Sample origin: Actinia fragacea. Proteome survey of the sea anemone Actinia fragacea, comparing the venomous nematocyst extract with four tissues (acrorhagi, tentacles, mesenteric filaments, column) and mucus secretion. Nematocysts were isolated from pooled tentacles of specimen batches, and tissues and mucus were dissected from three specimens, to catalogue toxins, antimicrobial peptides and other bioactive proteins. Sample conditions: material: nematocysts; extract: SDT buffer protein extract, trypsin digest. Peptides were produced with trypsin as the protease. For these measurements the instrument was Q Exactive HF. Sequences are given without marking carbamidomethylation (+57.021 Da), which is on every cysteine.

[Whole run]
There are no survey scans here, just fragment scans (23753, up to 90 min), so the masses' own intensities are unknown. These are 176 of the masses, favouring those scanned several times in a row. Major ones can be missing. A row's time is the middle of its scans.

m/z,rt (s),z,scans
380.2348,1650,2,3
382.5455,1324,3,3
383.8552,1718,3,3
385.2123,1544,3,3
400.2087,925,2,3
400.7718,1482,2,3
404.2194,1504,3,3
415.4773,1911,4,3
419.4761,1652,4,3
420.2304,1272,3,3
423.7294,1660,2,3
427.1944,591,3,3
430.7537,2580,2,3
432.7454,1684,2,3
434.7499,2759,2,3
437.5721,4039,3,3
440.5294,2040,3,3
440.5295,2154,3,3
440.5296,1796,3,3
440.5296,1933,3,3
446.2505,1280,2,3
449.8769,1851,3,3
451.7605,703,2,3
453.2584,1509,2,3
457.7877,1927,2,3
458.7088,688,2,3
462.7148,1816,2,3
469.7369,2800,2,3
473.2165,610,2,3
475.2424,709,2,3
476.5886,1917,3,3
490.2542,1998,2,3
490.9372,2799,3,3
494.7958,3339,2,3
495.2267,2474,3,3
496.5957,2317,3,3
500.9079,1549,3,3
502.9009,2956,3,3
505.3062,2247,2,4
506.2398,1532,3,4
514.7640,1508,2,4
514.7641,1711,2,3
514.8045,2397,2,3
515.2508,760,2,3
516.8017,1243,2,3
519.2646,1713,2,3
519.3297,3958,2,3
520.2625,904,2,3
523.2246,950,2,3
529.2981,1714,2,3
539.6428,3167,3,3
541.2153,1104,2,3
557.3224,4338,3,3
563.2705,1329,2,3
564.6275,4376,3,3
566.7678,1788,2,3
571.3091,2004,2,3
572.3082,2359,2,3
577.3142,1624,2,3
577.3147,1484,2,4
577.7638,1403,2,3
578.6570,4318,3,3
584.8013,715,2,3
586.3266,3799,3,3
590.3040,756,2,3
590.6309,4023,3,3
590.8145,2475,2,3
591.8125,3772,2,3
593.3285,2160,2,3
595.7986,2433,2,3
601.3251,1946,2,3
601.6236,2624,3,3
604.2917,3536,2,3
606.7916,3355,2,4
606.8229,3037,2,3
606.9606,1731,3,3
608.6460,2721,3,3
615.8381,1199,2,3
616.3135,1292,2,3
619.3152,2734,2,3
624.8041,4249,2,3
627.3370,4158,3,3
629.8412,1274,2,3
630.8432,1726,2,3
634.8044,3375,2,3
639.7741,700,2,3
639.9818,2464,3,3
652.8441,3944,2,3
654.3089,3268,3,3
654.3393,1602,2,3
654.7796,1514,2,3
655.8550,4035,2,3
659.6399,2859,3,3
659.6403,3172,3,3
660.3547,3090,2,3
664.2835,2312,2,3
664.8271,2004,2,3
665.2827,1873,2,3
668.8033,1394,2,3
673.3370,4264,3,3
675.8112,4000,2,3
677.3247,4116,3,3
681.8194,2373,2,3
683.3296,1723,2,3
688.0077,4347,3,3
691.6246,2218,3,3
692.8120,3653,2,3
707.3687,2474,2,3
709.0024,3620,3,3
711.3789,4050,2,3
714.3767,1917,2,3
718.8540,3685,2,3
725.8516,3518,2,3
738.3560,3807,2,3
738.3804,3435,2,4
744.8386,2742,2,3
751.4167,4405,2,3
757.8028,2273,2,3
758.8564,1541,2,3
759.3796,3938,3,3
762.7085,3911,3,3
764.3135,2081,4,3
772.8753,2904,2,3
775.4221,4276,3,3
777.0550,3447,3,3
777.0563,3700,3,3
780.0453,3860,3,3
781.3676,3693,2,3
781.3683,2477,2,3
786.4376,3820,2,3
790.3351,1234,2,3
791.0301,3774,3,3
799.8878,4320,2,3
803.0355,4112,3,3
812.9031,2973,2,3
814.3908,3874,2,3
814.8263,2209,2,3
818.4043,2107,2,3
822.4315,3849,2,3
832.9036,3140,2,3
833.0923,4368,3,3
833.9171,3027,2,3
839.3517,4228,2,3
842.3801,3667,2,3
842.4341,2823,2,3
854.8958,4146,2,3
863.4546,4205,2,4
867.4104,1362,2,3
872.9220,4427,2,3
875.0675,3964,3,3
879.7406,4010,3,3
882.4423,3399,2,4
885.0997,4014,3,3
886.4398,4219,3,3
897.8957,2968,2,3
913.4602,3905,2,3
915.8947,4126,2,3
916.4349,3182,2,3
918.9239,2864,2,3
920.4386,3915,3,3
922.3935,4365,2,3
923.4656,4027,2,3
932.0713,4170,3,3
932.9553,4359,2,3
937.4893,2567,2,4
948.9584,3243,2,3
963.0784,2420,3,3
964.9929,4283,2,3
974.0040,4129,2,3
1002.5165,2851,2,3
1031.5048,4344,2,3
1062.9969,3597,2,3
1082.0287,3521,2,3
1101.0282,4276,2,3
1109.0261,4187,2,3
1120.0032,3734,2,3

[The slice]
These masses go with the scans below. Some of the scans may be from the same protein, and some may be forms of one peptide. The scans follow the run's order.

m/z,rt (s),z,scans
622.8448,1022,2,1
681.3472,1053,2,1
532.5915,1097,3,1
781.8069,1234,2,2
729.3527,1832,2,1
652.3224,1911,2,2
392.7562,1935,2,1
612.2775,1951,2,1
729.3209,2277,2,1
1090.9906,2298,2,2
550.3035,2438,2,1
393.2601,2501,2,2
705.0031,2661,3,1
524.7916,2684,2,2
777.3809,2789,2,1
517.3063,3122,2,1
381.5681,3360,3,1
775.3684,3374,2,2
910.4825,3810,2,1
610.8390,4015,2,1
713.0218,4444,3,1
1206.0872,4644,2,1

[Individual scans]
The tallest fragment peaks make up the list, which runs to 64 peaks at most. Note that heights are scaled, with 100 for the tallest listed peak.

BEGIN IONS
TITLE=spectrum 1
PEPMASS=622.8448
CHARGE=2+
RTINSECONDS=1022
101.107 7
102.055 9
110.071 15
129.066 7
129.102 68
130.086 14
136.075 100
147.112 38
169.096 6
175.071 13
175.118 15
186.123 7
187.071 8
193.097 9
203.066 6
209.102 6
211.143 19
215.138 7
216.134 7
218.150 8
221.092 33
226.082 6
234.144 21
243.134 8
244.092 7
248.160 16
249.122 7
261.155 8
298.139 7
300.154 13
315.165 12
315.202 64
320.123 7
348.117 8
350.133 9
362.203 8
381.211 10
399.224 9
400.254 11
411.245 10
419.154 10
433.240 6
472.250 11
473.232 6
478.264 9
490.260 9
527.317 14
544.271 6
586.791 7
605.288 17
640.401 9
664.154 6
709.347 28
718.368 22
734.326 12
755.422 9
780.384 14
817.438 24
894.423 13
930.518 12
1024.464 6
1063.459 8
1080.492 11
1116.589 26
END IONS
Ranked matches:
1) KGEIVIDQNTK (high)
What each peak is: 101.107 (a1); 102.055 (E immonium); 129.102 (y1-H2O); 130.086 (y1-NH3); 147.112 (y1); 169.096 (b2-NH3); 186.123 (b2); 248.160 (y2); 298.139 (b3-NH3); 300.154 (GEI internal); 315.165 (b3); 362.203 (y3); 399.224 (GEIV internal); 433.240 (b8-H2O++); 472.250 (y4-H2O); 473.232 (y4-NH3); 490.260 (y4); 527.317 (b5); 605.288 (y5); 640.401 (b6); 718.368 (y6); 755.422 (b7); 817.438 (y7); 930.518 (y8); 1116.589 (y10)

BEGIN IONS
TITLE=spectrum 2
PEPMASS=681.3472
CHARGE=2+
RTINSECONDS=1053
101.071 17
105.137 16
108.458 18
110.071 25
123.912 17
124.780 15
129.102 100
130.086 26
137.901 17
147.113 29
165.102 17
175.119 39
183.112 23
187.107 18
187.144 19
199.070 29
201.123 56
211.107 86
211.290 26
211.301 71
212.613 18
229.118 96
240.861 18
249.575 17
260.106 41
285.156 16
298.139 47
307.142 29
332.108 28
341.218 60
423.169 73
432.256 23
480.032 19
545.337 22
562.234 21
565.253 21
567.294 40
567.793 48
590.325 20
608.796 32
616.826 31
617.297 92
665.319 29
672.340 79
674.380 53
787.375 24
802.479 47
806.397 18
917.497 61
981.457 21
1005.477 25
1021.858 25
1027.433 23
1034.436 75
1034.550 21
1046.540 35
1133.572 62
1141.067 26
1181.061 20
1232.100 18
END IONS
Ranked matches:
1) [Acetyl]-SVSEDKELERK (high)
What each peak is: 129.102 (y1-H2O); 130.086 (y1-NH3); 147.113 (y1); 201.123 (a2); 211.107 (b2-H2O); 229.118 (b2); 298.139 (b3-H2O); 332.108 (SED internal); 432.256 (y3); 545.337 (y4); 567.294 (y9++); 567.793 (y9++ iso1); 616.826 (y10++); 672.340 (precursor-H2O++); 674.380 (y5); 802.479 (y6); 917.497 (y7); 1046.540 (y8); 1133.572 (y9)

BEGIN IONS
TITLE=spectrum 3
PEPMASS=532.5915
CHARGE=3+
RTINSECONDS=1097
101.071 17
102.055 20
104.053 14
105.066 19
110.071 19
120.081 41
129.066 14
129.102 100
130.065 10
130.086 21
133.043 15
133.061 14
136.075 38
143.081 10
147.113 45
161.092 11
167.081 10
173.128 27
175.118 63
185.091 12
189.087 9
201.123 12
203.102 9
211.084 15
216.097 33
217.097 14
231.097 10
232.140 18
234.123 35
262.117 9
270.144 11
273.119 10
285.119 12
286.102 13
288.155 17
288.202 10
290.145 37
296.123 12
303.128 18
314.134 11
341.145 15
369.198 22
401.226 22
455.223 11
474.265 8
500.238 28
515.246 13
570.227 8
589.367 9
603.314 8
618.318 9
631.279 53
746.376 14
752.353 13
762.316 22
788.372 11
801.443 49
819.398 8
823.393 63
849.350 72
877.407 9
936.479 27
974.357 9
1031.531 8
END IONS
Ranked matches: none found

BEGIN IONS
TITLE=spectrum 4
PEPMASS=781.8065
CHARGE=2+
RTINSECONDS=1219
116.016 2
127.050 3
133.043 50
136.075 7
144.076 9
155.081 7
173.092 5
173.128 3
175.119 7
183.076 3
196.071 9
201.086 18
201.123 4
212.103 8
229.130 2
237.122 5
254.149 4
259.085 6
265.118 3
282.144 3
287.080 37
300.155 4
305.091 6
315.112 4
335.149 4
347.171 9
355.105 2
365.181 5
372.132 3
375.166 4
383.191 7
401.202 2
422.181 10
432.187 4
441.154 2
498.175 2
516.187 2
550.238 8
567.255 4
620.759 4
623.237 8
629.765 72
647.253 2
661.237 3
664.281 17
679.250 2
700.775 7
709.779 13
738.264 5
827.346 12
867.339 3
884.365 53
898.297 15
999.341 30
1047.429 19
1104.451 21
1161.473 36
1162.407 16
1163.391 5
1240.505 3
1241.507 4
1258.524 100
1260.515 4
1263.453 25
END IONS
Ranked matches:
1) EAVTYTCDCCQR (high)
What each peak is: 133.043 (C(cam) immonium); 136.075 (Y immonium); 173.092 (a2); 175.119 (y1); 183.076 (b2-H2O); 201.086 (b2); 282.144 (b3-H2O); 300.155 (b3); 383.191 (b4-H2O); 401.202 (b4); 623.237 (y4); 738.264 (y5); 898.297 (y6); 999.341 (y7); 1162.407 (y8); 1263.453 (y9)

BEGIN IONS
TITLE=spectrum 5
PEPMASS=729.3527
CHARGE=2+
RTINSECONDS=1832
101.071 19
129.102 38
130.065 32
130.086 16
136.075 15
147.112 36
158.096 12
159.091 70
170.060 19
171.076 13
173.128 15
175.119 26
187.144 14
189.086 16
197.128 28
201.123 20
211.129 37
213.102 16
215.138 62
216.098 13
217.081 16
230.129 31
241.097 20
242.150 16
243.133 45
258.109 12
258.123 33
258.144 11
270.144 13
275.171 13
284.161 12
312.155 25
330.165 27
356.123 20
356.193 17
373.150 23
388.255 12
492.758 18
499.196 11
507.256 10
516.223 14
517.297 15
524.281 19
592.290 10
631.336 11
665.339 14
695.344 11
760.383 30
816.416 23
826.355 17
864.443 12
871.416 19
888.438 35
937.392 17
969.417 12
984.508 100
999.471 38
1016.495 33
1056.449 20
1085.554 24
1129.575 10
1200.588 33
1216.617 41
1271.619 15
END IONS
Ranked matches:
1) WADTPAGNQELQK (high)
What each peak is: 101.071 (Q immonium); 129.102 (y1-H2O); 130.086 (y1-NH3); 147.112 (y1); 159.091 (W immonium); 230.129 (a2); 258.123 (b2); 258.144 (y2-NH3); 270.144 (TPA internal); 275.171 (y2); 373.150 (b3); 388.255 (y3); 492.758 (y9++); 517.297 (y4); 816.416 (y7); 984.508 (y9); 1085.554 (y10); 1200.588 (y11); 1271.619 (y12)

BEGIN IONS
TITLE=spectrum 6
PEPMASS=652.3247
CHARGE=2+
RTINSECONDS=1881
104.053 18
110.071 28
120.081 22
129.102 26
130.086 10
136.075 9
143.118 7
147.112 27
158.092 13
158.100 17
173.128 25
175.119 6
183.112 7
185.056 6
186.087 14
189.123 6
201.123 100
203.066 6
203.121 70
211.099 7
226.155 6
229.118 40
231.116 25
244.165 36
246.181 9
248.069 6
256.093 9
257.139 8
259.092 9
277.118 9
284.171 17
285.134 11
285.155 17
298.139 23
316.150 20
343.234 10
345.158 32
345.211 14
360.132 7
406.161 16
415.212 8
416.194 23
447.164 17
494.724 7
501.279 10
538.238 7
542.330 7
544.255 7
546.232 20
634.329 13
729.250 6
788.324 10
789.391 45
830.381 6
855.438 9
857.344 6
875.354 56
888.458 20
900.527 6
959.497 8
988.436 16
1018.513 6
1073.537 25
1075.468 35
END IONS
Ranked matches:
1) MVNAVSCAQVPK (fairly high)
What each peak is: 104.053 (M immonium); 129.102 (y1-H2O); 130.086 (y1-NH3); 147.112 (y1); 203.121 (a2); 226.155 (y2-H2O); 231.116 (b2); 244.165 (y2); 285.155 (VNA internal); 343.234 (y3); 345.158 (b3); 360.132 (CAQ internal); 416.194 (b4); 447.164 (SCAQ internal); 542.330 (y5); 789.391 (y7); 888.458 (y8); 959.497 (y9); 1073.537 (y10)
Looks chimeric with: DLSLSDEEMHK (2+, m/z 652.29): 229.118 (b2); 284.171 (y2); 316.150 (b3); 415.212 (y3); 544.255 (y4); 788.324 (y6); 875.354 (y7); 988.436 (y8); 1075.468 (y9)

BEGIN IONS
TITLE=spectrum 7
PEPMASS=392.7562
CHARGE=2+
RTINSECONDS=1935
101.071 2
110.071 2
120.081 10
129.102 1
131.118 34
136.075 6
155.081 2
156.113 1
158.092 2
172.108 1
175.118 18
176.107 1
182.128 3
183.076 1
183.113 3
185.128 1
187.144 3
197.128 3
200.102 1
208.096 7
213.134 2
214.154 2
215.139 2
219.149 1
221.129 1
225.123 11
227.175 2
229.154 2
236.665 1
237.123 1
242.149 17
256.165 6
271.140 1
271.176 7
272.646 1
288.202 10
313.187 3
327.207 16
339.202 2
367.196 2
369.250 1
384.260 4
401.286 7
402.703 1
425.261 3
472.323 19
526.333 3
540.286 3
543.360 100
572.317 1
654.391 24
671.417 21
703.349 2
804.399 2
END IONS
Ranked matches:
1) LQAALLR (high)
What each peak is: 101.071 (Q immonium); 158.092 (y1-NH3); 172.108 (QA-CO internal); 175.118 (y1); 185.128 (AL internal); 200.102 (QA internal); 214.154 (a2); 225.123 (b2-NH3); 227.175 (LL internal); 236.665 (y4++); 242.149 (b2); 256.165 (AAL internal); 271.140 (QAA internal); 271.176 (y2-NH3); 288.202 (y2); 313.187 (b3); 367.196 (b4-NH3); 369.250 (AALL internal); 384.260 (y3-NH3); 401.286 (y3); 472.323 (y4); 526.333 (y5-NH3); 543.360 (y5); 654.391 (y6-NH3); 671.417 (y6)

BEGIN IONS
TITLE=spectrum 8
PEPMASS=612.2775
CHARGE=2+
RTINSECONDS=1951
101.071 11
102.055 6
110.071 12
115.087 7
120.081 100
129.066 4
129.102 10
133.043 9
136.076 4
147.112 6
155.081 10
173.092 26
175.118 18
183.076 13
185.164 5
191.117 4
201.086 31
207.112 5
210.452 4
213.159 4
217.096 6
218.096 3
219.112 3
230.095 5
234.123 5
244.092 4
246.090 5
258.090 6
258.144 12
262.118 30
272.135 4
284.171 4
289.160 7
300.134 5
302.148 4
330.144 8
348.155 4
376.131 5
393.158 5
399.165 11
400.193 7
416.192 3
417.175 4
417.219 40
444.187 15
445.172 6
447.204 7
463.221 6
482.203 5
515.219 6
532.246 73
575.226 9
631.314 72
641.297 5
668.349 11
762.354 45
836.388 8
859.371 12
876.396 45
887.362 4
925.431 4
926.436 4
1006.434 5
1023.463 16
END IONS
Ranked matches:
1) EAFNMVDQNR (high)
What each peak is: 101.071 (Q immonium); 102.055 (a1); 120.081 (F immonium); 173.092 (a2); 175.118 (y1); 183.076 (b2-H2O); 191.117 (AF-CO internal); 201.086 (b2); 218.096 (NM-CO internal); 219.112 (AF internal); 234.123 (FN-CO internal); 244.092 (DQ internal); 246.090 (NM internal); 262.118 (FN internal); 272.135 (y2-NH3); 289.160 (y2); 330.144 (b3-H2O); 348.155 (b3); 393.158 (FNM internal); 400.193 (y3-NH3); 417.219 (y3); 444.187 (b4-H2O); 445.172 (b4-NH3); 515.219 (y4-NH3); 532.246 (y4); 575.226 (b5-H2O); 631.314 (y5); 762.354 (y6); 859.371 (y7-NH3); 876.396 (y7); 1006.434 (y8-NH3); 1023.463 (y8)

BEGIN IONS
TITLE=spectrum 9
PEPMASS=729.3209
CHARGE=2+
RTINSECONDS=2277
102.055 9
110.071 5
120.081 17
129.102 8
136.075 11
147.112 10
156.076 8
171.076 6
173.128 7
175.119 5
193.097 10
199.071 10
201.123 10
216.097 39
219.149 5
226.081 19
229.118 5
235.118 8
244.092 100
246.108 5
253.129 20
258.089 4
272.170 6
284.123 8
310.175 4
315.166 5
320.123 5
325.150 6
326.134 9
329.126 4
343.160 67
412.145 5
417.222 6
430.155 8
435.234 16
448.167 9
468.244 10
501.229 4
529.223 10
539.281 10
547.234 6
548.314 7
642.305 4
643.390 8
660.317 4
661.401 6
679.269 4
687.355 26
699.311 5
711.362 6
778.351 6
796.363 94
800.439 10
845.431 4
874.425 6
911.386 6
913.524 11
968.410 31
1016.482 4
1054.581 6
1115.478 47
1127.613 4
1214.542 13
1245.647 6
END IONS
Ranked matches: unidentified

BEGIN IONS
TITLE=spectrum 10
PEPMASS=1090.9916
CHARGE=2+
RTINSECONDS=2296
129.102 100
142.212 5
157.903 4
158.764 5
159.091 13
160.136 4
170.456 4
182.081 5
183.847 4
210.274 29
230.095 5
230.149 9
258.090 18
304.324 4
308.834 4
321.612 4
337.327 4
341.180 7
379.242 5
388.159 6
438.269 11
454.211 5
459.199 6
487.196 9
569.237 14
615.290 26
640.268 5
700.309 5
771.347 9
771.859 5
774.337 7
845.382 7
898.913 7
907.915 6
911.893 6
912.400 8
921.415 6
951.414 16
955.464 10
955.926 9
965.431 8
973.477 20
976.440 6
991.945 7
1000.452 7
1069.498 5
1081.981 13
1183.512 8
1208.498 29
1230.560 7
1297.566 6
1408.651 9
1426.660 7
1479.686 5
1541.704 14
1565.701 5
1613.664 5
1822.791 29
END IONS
Ranked matches: none found

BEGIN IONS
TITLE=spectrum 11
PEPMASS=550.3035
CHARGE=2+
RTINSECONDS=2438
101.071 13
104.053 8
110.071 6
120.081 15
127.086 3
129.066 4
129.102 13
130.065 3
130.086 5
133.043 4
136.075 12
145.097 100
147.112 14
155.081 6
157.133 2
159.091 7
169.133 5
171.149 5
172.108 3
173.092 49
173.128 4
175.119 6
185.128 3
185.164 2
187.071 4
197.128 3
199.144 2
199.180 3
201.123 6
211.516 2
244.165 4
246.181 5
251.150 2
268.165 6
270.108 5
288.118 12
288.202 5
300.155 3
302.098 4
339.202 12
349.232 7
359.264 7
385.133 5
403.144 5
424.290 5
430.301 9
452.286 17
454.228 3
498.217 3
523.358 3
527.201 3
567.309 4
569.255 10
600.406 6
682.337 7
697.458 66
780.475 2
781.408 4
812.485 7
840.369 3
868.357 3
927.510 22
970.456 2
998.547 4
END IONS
Ranked matches:
1) TADDPGLALVK (high)
What each peak is: 129.102 (y1-H2O); 130.086 (y1-NH3); 145.097 (a2); 147.112 (y1); 155.081 (b2-H2O); 157.133 (LA-CO internal); 173.092 (b2); 185.128 (LA internal); 187.071 (AD internal); 246.181 (y2); 268.165 (PGL internal); 270.108 (b3-H2O); 288.118 (b3); 302.098 (ADD internal); 339.202 (PGLA internal); 349.232 (y7++); 359.264 (y3); 385.133 (b4-H2O); 403.144 (b4); 430.301 (y4); 452.286 (PGLAL internal); 600.406 (y6); 697.458 (y7); 812.485 (y8); 927.510 (y9); 998.547 (y10)

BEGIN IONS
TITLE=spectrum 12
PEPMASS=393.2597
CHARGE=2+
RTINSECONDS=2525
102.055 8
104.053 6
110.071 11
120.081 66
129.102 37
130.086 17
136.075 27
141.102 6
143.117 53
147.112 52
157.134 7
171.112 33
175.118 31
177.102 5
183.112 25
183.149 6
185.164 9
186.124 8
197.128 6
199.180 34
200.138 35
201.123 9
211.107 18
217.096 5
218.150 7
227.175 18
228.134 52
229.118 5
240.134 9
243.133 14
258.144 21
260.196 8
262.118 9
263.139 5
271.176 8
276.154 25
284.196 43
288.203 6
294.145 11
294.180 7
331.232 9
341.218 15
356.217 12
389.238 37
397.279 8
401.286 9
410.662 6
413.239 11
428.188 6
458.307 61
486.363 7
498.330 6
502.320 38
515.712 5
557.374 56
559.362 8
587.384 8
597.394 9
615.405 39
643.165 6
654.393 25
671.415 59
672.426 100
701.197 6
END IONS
Ranked matches:
1) LGLLLEK (fairly high)
What each peak is: 102.055 (E immonium); 129.102 (y1-H2O); 130.086 (y1-NH3); 143.117 (a2); 147.112 (y1); 171.112 (b2); 258.144 (y2-H2O); 276.154 (y2); 284.196 (b3); 356.217 (LLE internal); 389.238 (y3); 397.279 (b4); 502.320 (y4); 597.394 (y5-H2O); 615.405 (y5); 672.426 (y6)
Looks chimeric with: INVGLLR (2+, m/z 392.76): 175.118 (y1); 228.134 (b2); 288.203 (y2); 401.286 (y3); 458.307 (y4); 557.374 (y5); 671.415 (y6)

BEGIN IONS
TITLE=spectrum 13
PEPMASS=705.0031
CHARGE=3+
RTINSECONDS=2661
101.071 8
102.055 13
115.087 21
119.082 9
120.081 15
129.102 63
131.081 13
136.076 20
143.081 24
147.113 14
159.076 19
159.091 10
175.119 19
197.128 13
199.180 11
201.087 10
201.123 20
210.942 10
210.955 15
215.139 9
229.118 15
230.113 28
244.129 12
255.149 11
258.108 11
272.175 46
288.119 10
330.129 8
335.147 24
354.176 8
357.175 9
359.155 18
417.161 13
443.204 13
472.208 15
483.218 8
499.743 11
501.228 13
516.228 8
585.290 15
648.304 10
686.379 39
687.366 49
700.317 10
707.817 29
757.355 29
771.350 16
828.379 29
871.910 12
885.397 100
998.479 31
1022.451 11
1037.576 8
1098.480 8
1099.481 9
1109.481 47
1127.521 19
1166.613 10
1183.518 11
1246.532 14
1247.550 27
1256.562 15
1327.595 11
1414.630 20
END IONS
Ranked matches:
1) AATQEVVSAEELGGADLHCR (high)
What each peak is: 101.071 (Q immonium); 102.055 (E immonium); 115.087 (a2); 131.081 (SA-CO internal); 143.081 (b2); 159.076 (SA internal); 175.119 (y1); 201.087 (AE internal); 201.123 (EV-CO internal); 229.118 (EV internal); 230.113 (TQ internal); 244.129 (b3); 258.108 (QE internal); 288.119 (SAE internal); 330.129 (AEE internal); 335.147 (y2); 354.176 (b4-H2O); 357.175 (QEV internal); 359.155 (TQE internal); 417.161 (SAEE internal); 443.204 (y8++); 472.208 (y3); 483.218 (b5-H2O); 499.743 (y9++); 501.228 (b5); 585.290 (y4); 700.317 (y5); 707.817 (y13++); 757.355 (y14++); 771.350 (y6); 828.379 (y7); 885.397 (y8); 998.479 (y9); 1098.480 (b11-NH3); 1099.481 (b11-NH3 iso1); 1127.521 (y10); 1256.562 (y11); 1327.595 (y12); 1414.630 (y13)

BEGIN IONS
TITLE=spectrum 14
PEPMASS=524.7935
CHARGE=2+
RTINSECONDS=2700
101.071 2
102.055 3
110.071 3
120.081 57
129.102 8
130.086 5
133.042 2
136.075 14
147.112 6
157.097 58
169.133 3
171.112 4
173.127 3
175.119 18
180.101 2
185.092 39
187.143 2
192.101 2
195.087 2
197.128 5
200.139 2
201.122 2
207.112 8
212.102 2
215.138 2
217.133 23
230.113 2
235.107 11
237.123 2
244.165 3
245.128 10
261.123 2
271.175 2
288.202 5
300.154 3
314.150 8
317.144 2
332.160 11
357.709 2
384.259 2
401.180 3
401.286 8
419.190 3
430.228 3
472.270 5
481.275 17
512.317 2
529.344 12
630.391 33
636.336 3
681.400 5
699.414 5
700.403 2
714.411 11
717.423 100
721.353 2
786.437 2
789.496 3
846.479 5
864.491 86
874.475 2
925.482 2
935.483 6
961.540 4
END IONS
Ranked matches:
1) SPFSTQLIR (high)
What each peak is: 101.071 (Q immonium); 120.081 (F immonium); 157.097 (a2); 175.119 (y1); 185.092 (b2); 207.112 (FS-CO internal); 212.102 (TQ-H2O internal); 217.133 (PF-CO internal); 230.113 (TQ internal); 235.107 (FS internal); 245.128 (PF internal); 271.175 (y2-NH3); 288.202 (y2); 314.150 (b3-H2O); 317.144 (STQ internal); 332.160 (b3); 384.259 (y3-NH3); 401.180 (b4-H2O); 401.286 (y3); 419.190 (b4); 430.228 (STQL internal); 472.270 (y8-H2O++); 481.275 (y8++); 512.317 (y4-NH3); 529.344 (y4); 630.391 (y5); 699.414 (y6-H2O); 700.403 (y6-NH3); 717.423 (y6); 846.479 (y7-H2O); 864.491 (y7); 961.540 (y8)

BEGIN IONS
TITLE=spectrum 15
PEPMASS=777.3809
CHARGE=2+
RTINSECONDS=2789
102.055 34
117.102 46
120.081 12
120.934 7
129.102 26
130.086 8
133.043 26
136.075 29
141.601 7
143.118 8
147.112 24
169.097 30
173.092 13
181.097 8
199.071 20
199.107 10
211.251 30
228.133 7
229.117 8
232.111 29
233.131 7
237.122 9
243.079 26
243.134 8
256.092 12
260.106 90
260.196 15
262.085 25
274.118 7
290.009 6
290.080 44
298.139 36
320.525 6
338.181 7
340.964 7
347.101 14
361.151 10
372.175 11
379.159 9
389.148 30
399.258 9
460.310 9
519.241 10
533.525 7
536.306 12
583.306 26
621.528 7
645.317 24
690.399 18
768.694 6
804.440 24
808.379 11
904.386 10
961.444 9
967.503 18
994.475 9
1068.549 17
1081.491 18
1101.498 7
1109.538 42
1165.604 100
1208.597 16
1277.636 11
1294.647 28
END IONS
Ranked matches:
1) VCEPTYNTESLLK (high)
What each peak is: 102.055 (E immonium); 129.102 (y1-H2O); 130.086 (y1-NH3); 133.043 (C(cam) immonium); 136.075 (Y immonium); 147.112 (y1); 181.097 (PT-H2O internal); 199.107 (PT internal); 232.111 (a2); 260.106 (b2); 260.196 (y2); 262.085 (CE-CO internal); 290.080 (CE internal); 361.151 (a3); 379.159 (TYN internal); 389.148 (b3); 460.310 (y4); 583.306 (y10++); 690.399 (y6); 804.440 (y7); 967.503 (y8); 1068.549 (y9); 1165.604 (y10); 1294.647 (y11)

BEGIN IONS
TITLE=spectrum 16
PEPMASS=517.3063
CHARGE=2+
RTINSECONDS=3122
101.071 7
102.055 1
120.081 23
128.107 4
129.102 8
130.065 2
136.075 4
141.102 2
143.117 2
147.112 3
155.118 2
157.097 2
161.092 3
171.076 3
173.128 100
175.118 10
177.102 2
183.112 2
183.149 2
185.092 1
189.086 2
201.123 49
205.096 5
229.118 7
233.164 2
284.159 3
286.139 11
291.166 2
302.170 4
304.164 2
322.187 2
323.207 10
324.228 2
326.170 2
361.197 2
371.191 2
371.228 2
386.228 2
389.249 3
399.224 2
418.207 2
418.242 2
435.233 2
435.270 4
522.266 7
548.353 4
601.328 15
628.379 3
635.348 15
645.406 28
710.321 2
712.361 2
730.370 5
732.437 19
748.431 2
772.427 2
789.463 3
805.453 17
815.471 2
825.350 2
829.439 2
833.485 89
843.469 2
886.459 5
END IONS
Ranked matches:
1) TVTSPLLFR (high)
What each peak is: 120.081 (F immonium); 157.097 (SP-CO internal); 161.092 (TS-CO internal); 171.076 (TS-H2O internal); 173.128 (a2); 175.118 (y1); 183.112 (b2-H2O); 185.092 (SP internal); 189.086 (TS internal); 201.123 (b2); 284.159 (b3-H2O); 286.139 (TSP internal); 302.170 (b3); 322.187 (y2); 323.207 (y5++); 324.228 (PLL internal); 371.191 (b4-H2O); 399.224 (TSPL internal); 418.242 (y3-NH3); 435.270 (y3); 548.353 (y4); 628.379 (y5-NH3); 645.406 (y5); 732.437 (y6); 815.471 (y7-H2O); 833.485 (y7)

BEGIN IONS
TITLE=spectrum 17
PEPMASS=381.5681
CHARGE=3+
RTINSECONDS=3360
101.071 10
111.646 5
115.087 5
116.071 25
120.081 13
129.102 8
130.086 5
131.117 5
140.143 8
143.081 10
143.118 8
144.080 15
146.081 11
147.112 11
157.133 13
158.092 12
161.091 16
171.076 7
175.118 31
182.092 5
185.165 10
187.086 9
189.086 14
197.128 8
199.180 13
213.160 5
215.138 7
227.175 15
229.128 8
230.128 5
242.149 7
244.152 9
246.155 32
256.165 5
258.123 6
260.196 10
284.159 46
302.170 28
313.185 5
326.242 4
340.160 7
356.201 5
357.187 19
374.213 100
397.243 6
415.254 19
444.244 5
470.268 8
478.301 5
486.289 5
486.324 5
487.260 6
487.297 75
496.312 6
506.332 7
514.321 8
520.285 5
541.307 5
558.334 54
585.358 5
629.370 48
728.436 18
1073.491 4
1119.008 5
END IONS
Ranked matches:
1) STLLVAALQAR (high)
What each peak is: 101.071 (Q immonium); 115.087 (AA-CO internal); 143.081 (AA internal); 158.092 (y1-NH3); 161.091 (a2); 171.076 (b2-H2O); 175.118 (y1); 185.165 (LV-CO internal); 189.086 (b2); 197.128 (TL-H2O internal); 199.180 (LL-CO internal); 213.160 (LV internal); 215.138 (TL internal); 227.175 (LL internal); 229.128 (y2-NH3); 242.149 (LQ internal); 244.152 (y4++); 246.155 (y2); 256.165 (AAL internal); 284.159 (b3-H2O); 302.170 (b3); 313.185 (ALQ internal); 326.242 (LLV internal); 356.201 (y3-H2O); 357.187 (y3-NH3); 374.213 (y3); 397.243 (b4-H2O); 415.254 (b4); 470.268 (y4-NH3); 486.324 (a5); 487.297 (y4); 496.312 (b5-H2O); 514.321 (b5); 541.307 (y5-NH3); 558.334 (y5); 585.358 (b6); 629.370 (y6); 728.436 (y7)

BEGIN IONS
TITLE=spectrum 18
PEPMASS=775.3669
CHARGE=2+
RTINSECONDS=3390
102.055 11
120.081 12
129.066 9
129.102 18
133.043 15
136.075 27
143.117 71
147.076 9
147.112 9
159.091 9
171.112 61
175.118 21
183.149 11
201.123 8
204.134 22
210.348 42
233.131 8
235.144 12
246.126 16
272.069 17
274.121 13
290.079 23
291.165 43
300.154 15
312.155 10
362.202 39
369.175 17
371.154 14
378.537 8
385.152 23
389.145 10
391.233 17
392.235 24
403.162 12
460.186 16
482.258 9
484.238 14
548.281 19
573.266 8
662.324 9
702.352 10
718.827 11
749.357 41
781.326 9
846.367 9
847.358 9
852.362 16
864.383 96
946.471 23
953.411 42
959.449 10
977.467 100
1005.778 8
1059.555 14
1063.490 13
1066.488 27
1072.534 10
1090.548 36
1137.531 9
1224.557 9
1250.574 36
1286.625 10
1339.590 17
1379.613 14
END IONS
Ranked matches:
1) AVECLLDSNWASGK (high)
What each peak is: 102.055 (E immonium); 129.102 (y1-H2O); 133.043 (C(cam) immonium); 143.117 (a2); 147.112 (y1); 159.091 (W immonium); 171.112 (b2); 204.134 (y2); 246.126 (CL-CO internal); 272.069 (EC-H2O internal); 274.121 (CL internal); 290.079 (EC internal); 291.165 (y3); 300.154 (b3); 362.202 (y4); 385.152 (ECL-H2O internal); 389.145 (VEC internal); 403.162 (ECL internal); 460.186 (b4); 548.281 (y5); 573.266 (b5); 662.324 (y6); 749.357 (y7); 846.367 (y8-H2O); 847.358 (y8-NH3); 864.383 (y8); 959.449 (y9-H2O); 977.467 (y9); 1072.534 (y10-H2O); 1090.548 (y10); 1250.574 (y11); 1379.613 (y12)
Looks chimeric with: IPDSAITASSMWDR (2+, m/z 775.37): 175.118 (y1); 484.238 (b5); 781.326 (y6); 852.362 (y7); 953.411 (y8); 1066.488 (y9); 1137.531 (y10); 1224.557 (y11); 1339.590 (y12)

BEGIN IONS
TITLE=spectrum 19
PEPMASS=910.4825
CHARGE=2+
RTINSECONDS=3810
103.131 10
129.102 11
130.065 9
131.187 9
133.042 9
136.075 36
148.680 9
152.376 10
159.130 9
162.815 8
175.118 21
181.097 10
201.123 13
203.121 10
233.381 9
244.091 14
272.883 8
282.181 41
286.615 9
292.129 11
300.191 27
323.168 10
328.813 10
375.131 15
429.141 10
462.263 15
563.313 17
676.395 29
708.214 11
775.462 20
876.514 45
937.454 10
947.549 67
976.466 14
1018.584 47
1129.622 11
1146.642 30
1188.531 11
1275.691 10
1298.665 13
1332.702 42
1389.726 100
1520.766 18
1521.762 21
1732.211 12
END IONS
Ranked matches:
1) ISVMGGEQAATVLTTVSR (high)
What each peak is: 175.118 (y1); 201.123 (b2); 244.091 (GGE internal); 282.181 (b3-H2O); 300.191 (b3); 375.131 (MGGE internal); 462.263 (y4); 563.313 (y5); 676.395 (y6); 775.462 (y7); 876.514 (y8); 947.549 (y9); 1018.584 (y10); 1129.622 (y11-NH3); 1146.642 (y11); 1275.691 (y12); 1332.702 (y13); 1389.726 (y14); 1520.766 (y15); 1521.762 (y15 iso1)

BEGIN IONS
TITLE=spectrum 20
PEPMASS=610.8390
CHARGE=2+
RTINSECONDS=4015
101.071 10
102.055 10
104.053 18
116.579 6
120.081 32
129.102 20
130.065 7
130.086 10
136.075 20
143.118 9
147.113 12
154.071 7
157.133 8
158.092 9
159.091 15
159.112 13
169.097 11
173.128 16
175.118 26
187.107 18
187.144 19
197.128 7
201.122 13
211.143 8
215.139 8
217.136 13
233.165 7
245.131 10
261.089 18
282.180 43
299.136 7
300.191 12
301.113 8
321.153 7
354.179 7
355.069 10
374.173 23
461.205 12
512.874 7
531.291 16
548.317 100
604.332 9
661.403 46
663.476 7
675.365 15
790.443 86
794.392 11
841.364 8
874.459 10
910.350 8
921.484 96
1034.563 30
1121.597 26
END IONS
Ranked matches:
1) VSLMEIPIYR (high)
What each peak is: 102.055 (E immonium); 104.053 (M immonium); 136.075 (Y immonium); 158.092 (y1-NH3); 159.112 (a2); 169.097 (b2-H2O); 173.128 (SL-CO internal); 175.118 (y1); 187.107 (b2); 201.122 (SL internal); 211.143 (IP internal); 217.136 (LM-CO internal); 245.131 (LM internal); 261.089 (ME internal); 282.180 (b3-H2O); 300.191 (b3); 321.153 (y2-NH3); 374.173 (LME internal); 461.205 (SLME internal); 531.291 (y4-NH3); 548.317 (y4); 661.403 (y5); 790.443 (y6); 921.484 (y7); 1034.563 (y8); 1121.597 (y9)

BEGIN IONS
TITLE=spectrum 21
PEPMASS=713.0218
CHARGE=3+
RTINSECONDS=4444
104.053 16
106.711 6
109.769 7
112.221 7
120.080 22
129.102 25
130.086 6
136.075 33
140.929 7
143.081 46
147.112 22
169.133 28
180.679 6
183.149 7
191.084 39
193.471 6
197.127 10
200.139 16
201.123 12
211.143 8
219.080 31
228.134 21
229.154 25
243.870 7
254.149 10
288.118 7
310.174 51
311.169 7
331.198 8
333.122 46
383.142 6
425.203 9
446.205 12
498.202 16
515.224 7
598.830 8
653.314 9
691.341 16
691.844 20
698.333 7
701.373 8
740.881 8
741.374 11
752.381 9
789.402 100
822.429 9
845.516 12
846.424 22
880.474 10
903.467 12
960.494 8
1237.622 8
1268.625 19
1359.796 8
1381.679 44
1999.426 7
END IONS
Ranked matches:
1) SMNLNPVGSDLEKVVEDYK (high)
What each peak is: 104.053 (M immonium); 129.102 (y1-H2O); 130.086 (y1-NH3); 136.075 (Y immonium); 147.112 (y1); 169.133 (PV-CO internal); 191.084 (a2); 197.127 (PV internal); 200.139 (NL-CO internal); 219.080 (b2); 228.134 (NL internal); 254.149 (PVG internal); 310.174 (y2); 311.169 (NPV internal); 333.122 (b3); 425.203 (y3); 446.205 (b4); 653.314 (y5); 691.341 (y12++); 691.844 (y12++ iso1); 740.881 (y13++); 752.381 (y6); 789.402 (y14++); 846.424 (y15++); 880.474 (y7); 1237.622 (y10); 1381.679 (y12)

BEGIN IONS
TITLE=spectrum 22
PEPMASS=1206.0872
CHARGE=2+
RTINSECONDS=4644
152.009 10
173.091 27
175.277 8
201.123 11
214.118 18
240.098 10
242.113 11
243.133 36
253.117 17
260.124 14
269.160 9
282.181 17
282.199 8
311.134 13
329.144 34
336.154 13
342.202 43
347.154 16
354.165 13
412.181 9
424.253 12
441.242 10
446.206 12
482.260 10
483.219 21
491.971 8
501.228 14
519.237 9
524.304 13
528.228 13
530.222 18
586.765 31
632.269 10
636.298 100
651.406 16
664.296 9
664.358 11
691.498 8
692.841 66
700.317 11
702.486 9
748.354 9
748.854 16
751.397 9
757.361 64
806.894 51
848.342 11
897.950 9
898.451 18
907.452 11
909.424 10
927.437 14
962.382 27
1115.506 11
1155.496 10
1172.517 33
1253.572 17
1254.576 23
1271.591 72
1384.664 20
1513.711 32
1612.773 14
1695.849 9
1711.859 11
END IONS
Ranked matches:
1) GVGMTADTDNPLVLEVVTASSTAY (high)
What each peak is: 214.118 (b3); 242.113 (TAS-H2O internal); 253.117 (y2); 260.124 (TAS internal); 336.154 (y3-H2O); 342.202 (VLE internal); 347.154 (TASS internal); 354.165 (y3); 424.253 (NPLV internal); 446.206 (b5); 528.228 (y5); 632.269 (b7); 651.406 (PLVLEV internal); 700.317 (y7); 848.342 (b9); 898.451 (y9); 962.382 (b10); 1155.496 (b12-NH3); 1172.517 (b12); 1253.572 (b13-H2O); 1254.576 (b13-NH3); 1271.591 (b13); 1384.664 (b14); 1513.711 (b15); 1612.773 (b16); 1711.859 (b17)

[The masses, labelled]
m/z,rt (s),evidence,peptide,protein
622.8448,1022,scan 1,KGEIVIDQNTK,Switch-associated protein 70-like (A0A6P8IQN5)
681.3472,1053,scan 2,[Acetyl]-SVSEDKELERK,Calcyphosin-like protein (A0A6P8ICR7)
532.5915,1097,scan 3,unknown,-
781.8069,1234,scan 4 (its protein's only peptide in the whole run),EAVTYTCDCCQR,Short-chain dehydrogenase/reductase 3 (A0A6P8I4L1) (rests on one peptide)
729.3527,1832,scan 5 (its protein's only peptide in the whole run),WADTPAGNQELQK,Signal transducing adapter molecule 1-like (A0A6P8ICA8) (rests on one peptide)
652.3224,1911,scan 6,MVNAVSCAQVPK,methylcrotonoyl-CoA carboxylase (A0A6P8H3F4)
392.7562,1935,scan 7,LQAALLR,Calcyphosin-like protein (A0A6P8ICR7)
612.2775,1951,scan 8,EAFNMVDQNR,Myosin regulatory light polypeptide 9-like (A0A6P8H882)
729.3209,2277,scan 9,unknown,-
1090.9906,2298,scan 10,unknown,-
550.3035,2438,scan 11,TADDPGLALVK,Dolichyl-diphosphooligosaccharide--protein glycosyltransferase 48 kDa subunit (A0A6P8HLG9)
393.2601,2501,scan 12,LGLLLEK,Switch-associated protein 70-like (A0A6P8IQN5)
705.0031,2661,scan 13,AATQEVVSAEELGGADLHCR,methylcrotonoyl-CoA carboxylase (A0A6P8H3F4)
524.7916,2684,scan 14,SPFSTQLIR,Uncharacterized protein LOC116291966 (A0A6P8HGT5)
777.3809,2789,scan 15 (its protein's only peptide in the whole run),VCEPTYNTESLLK,Protein tyrosine phosphatase type IVA 2-like (A0A6P8HZK0) (rests on one peptide)
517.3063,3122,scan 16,TVTSPLLFR,Dolichyl-diphosphooligosaccharide--protein glycosyltransferase 48 kDa subunit (A0A6P8HLG9)
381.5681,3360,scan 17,STLLVAALQAR,Dolichyl-diphosphooligosaccharide--protein glycosyltransferase 48 kDa subunit (A0A6P8HLG9)
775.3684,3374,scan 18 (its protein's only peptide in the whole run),AVECLLDSNWASGK,Translocation protein SEC62 (A0A6P8H2R2) (rests on one peptide)
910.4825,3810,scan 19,ISVMGGEQAATVLTTVSR,methylcrotonoyl-CoA carboxylase (A0A6P8H3F4)
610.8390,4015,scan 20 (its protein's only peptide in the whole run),VSLMEIPIYR,Low density lipoprotein receptor adapter protein 1-B-like (A0A6P8HNE2) (rests on one peptide)
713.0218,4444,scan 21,SMNLNPVGSDLEKVVEDYK,Myosin-2 essential light chain-like (A0A6P8J4P7)
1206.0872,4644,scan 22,GVGMTADTDNPLVLEVVTASSTAY,Dolichyl-diphosphooligosaccharide--protein glycosyltransferase 48 kDa subunit (A0A6P8HLG9)

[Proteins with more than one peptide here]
- Scans 1 and 12: 2 peptides of Switch-associated protein 70-like (LOC116303334, A0A6P8IQN5, Actinia tenebrosa). These scans cover residues 154-160 and 262-272 of its 848 residues.
- Scans 2 and 7: 2 peptides of Calcyphosin-like protein (LOC116299150, A0A6P8ICR7, Actinia tenebrosa). These scans cover residues 2-12 and 27-33 of its 206 residues.
- Scans 6, 13 and 19: 3 peptides of methylcrotonoyl-CoA carboxylase (LOC116288257, A0A6P8H3F4, Actinia tenebrosa). These scans cover residues 251-270, 427-438 and 472-489 of its 565 residues.
- Scans 11, 16, 17 and 22: 4 peptides of Dolichyl-diphosphooligosaccharide--protein glycosyltransferase 48 kDa subunit (LOC116293889, A0A6P8HLG9, Actinia tenebrosa). These scans cover residues 61-71, 173-205 and 223-233 of its 442 residues.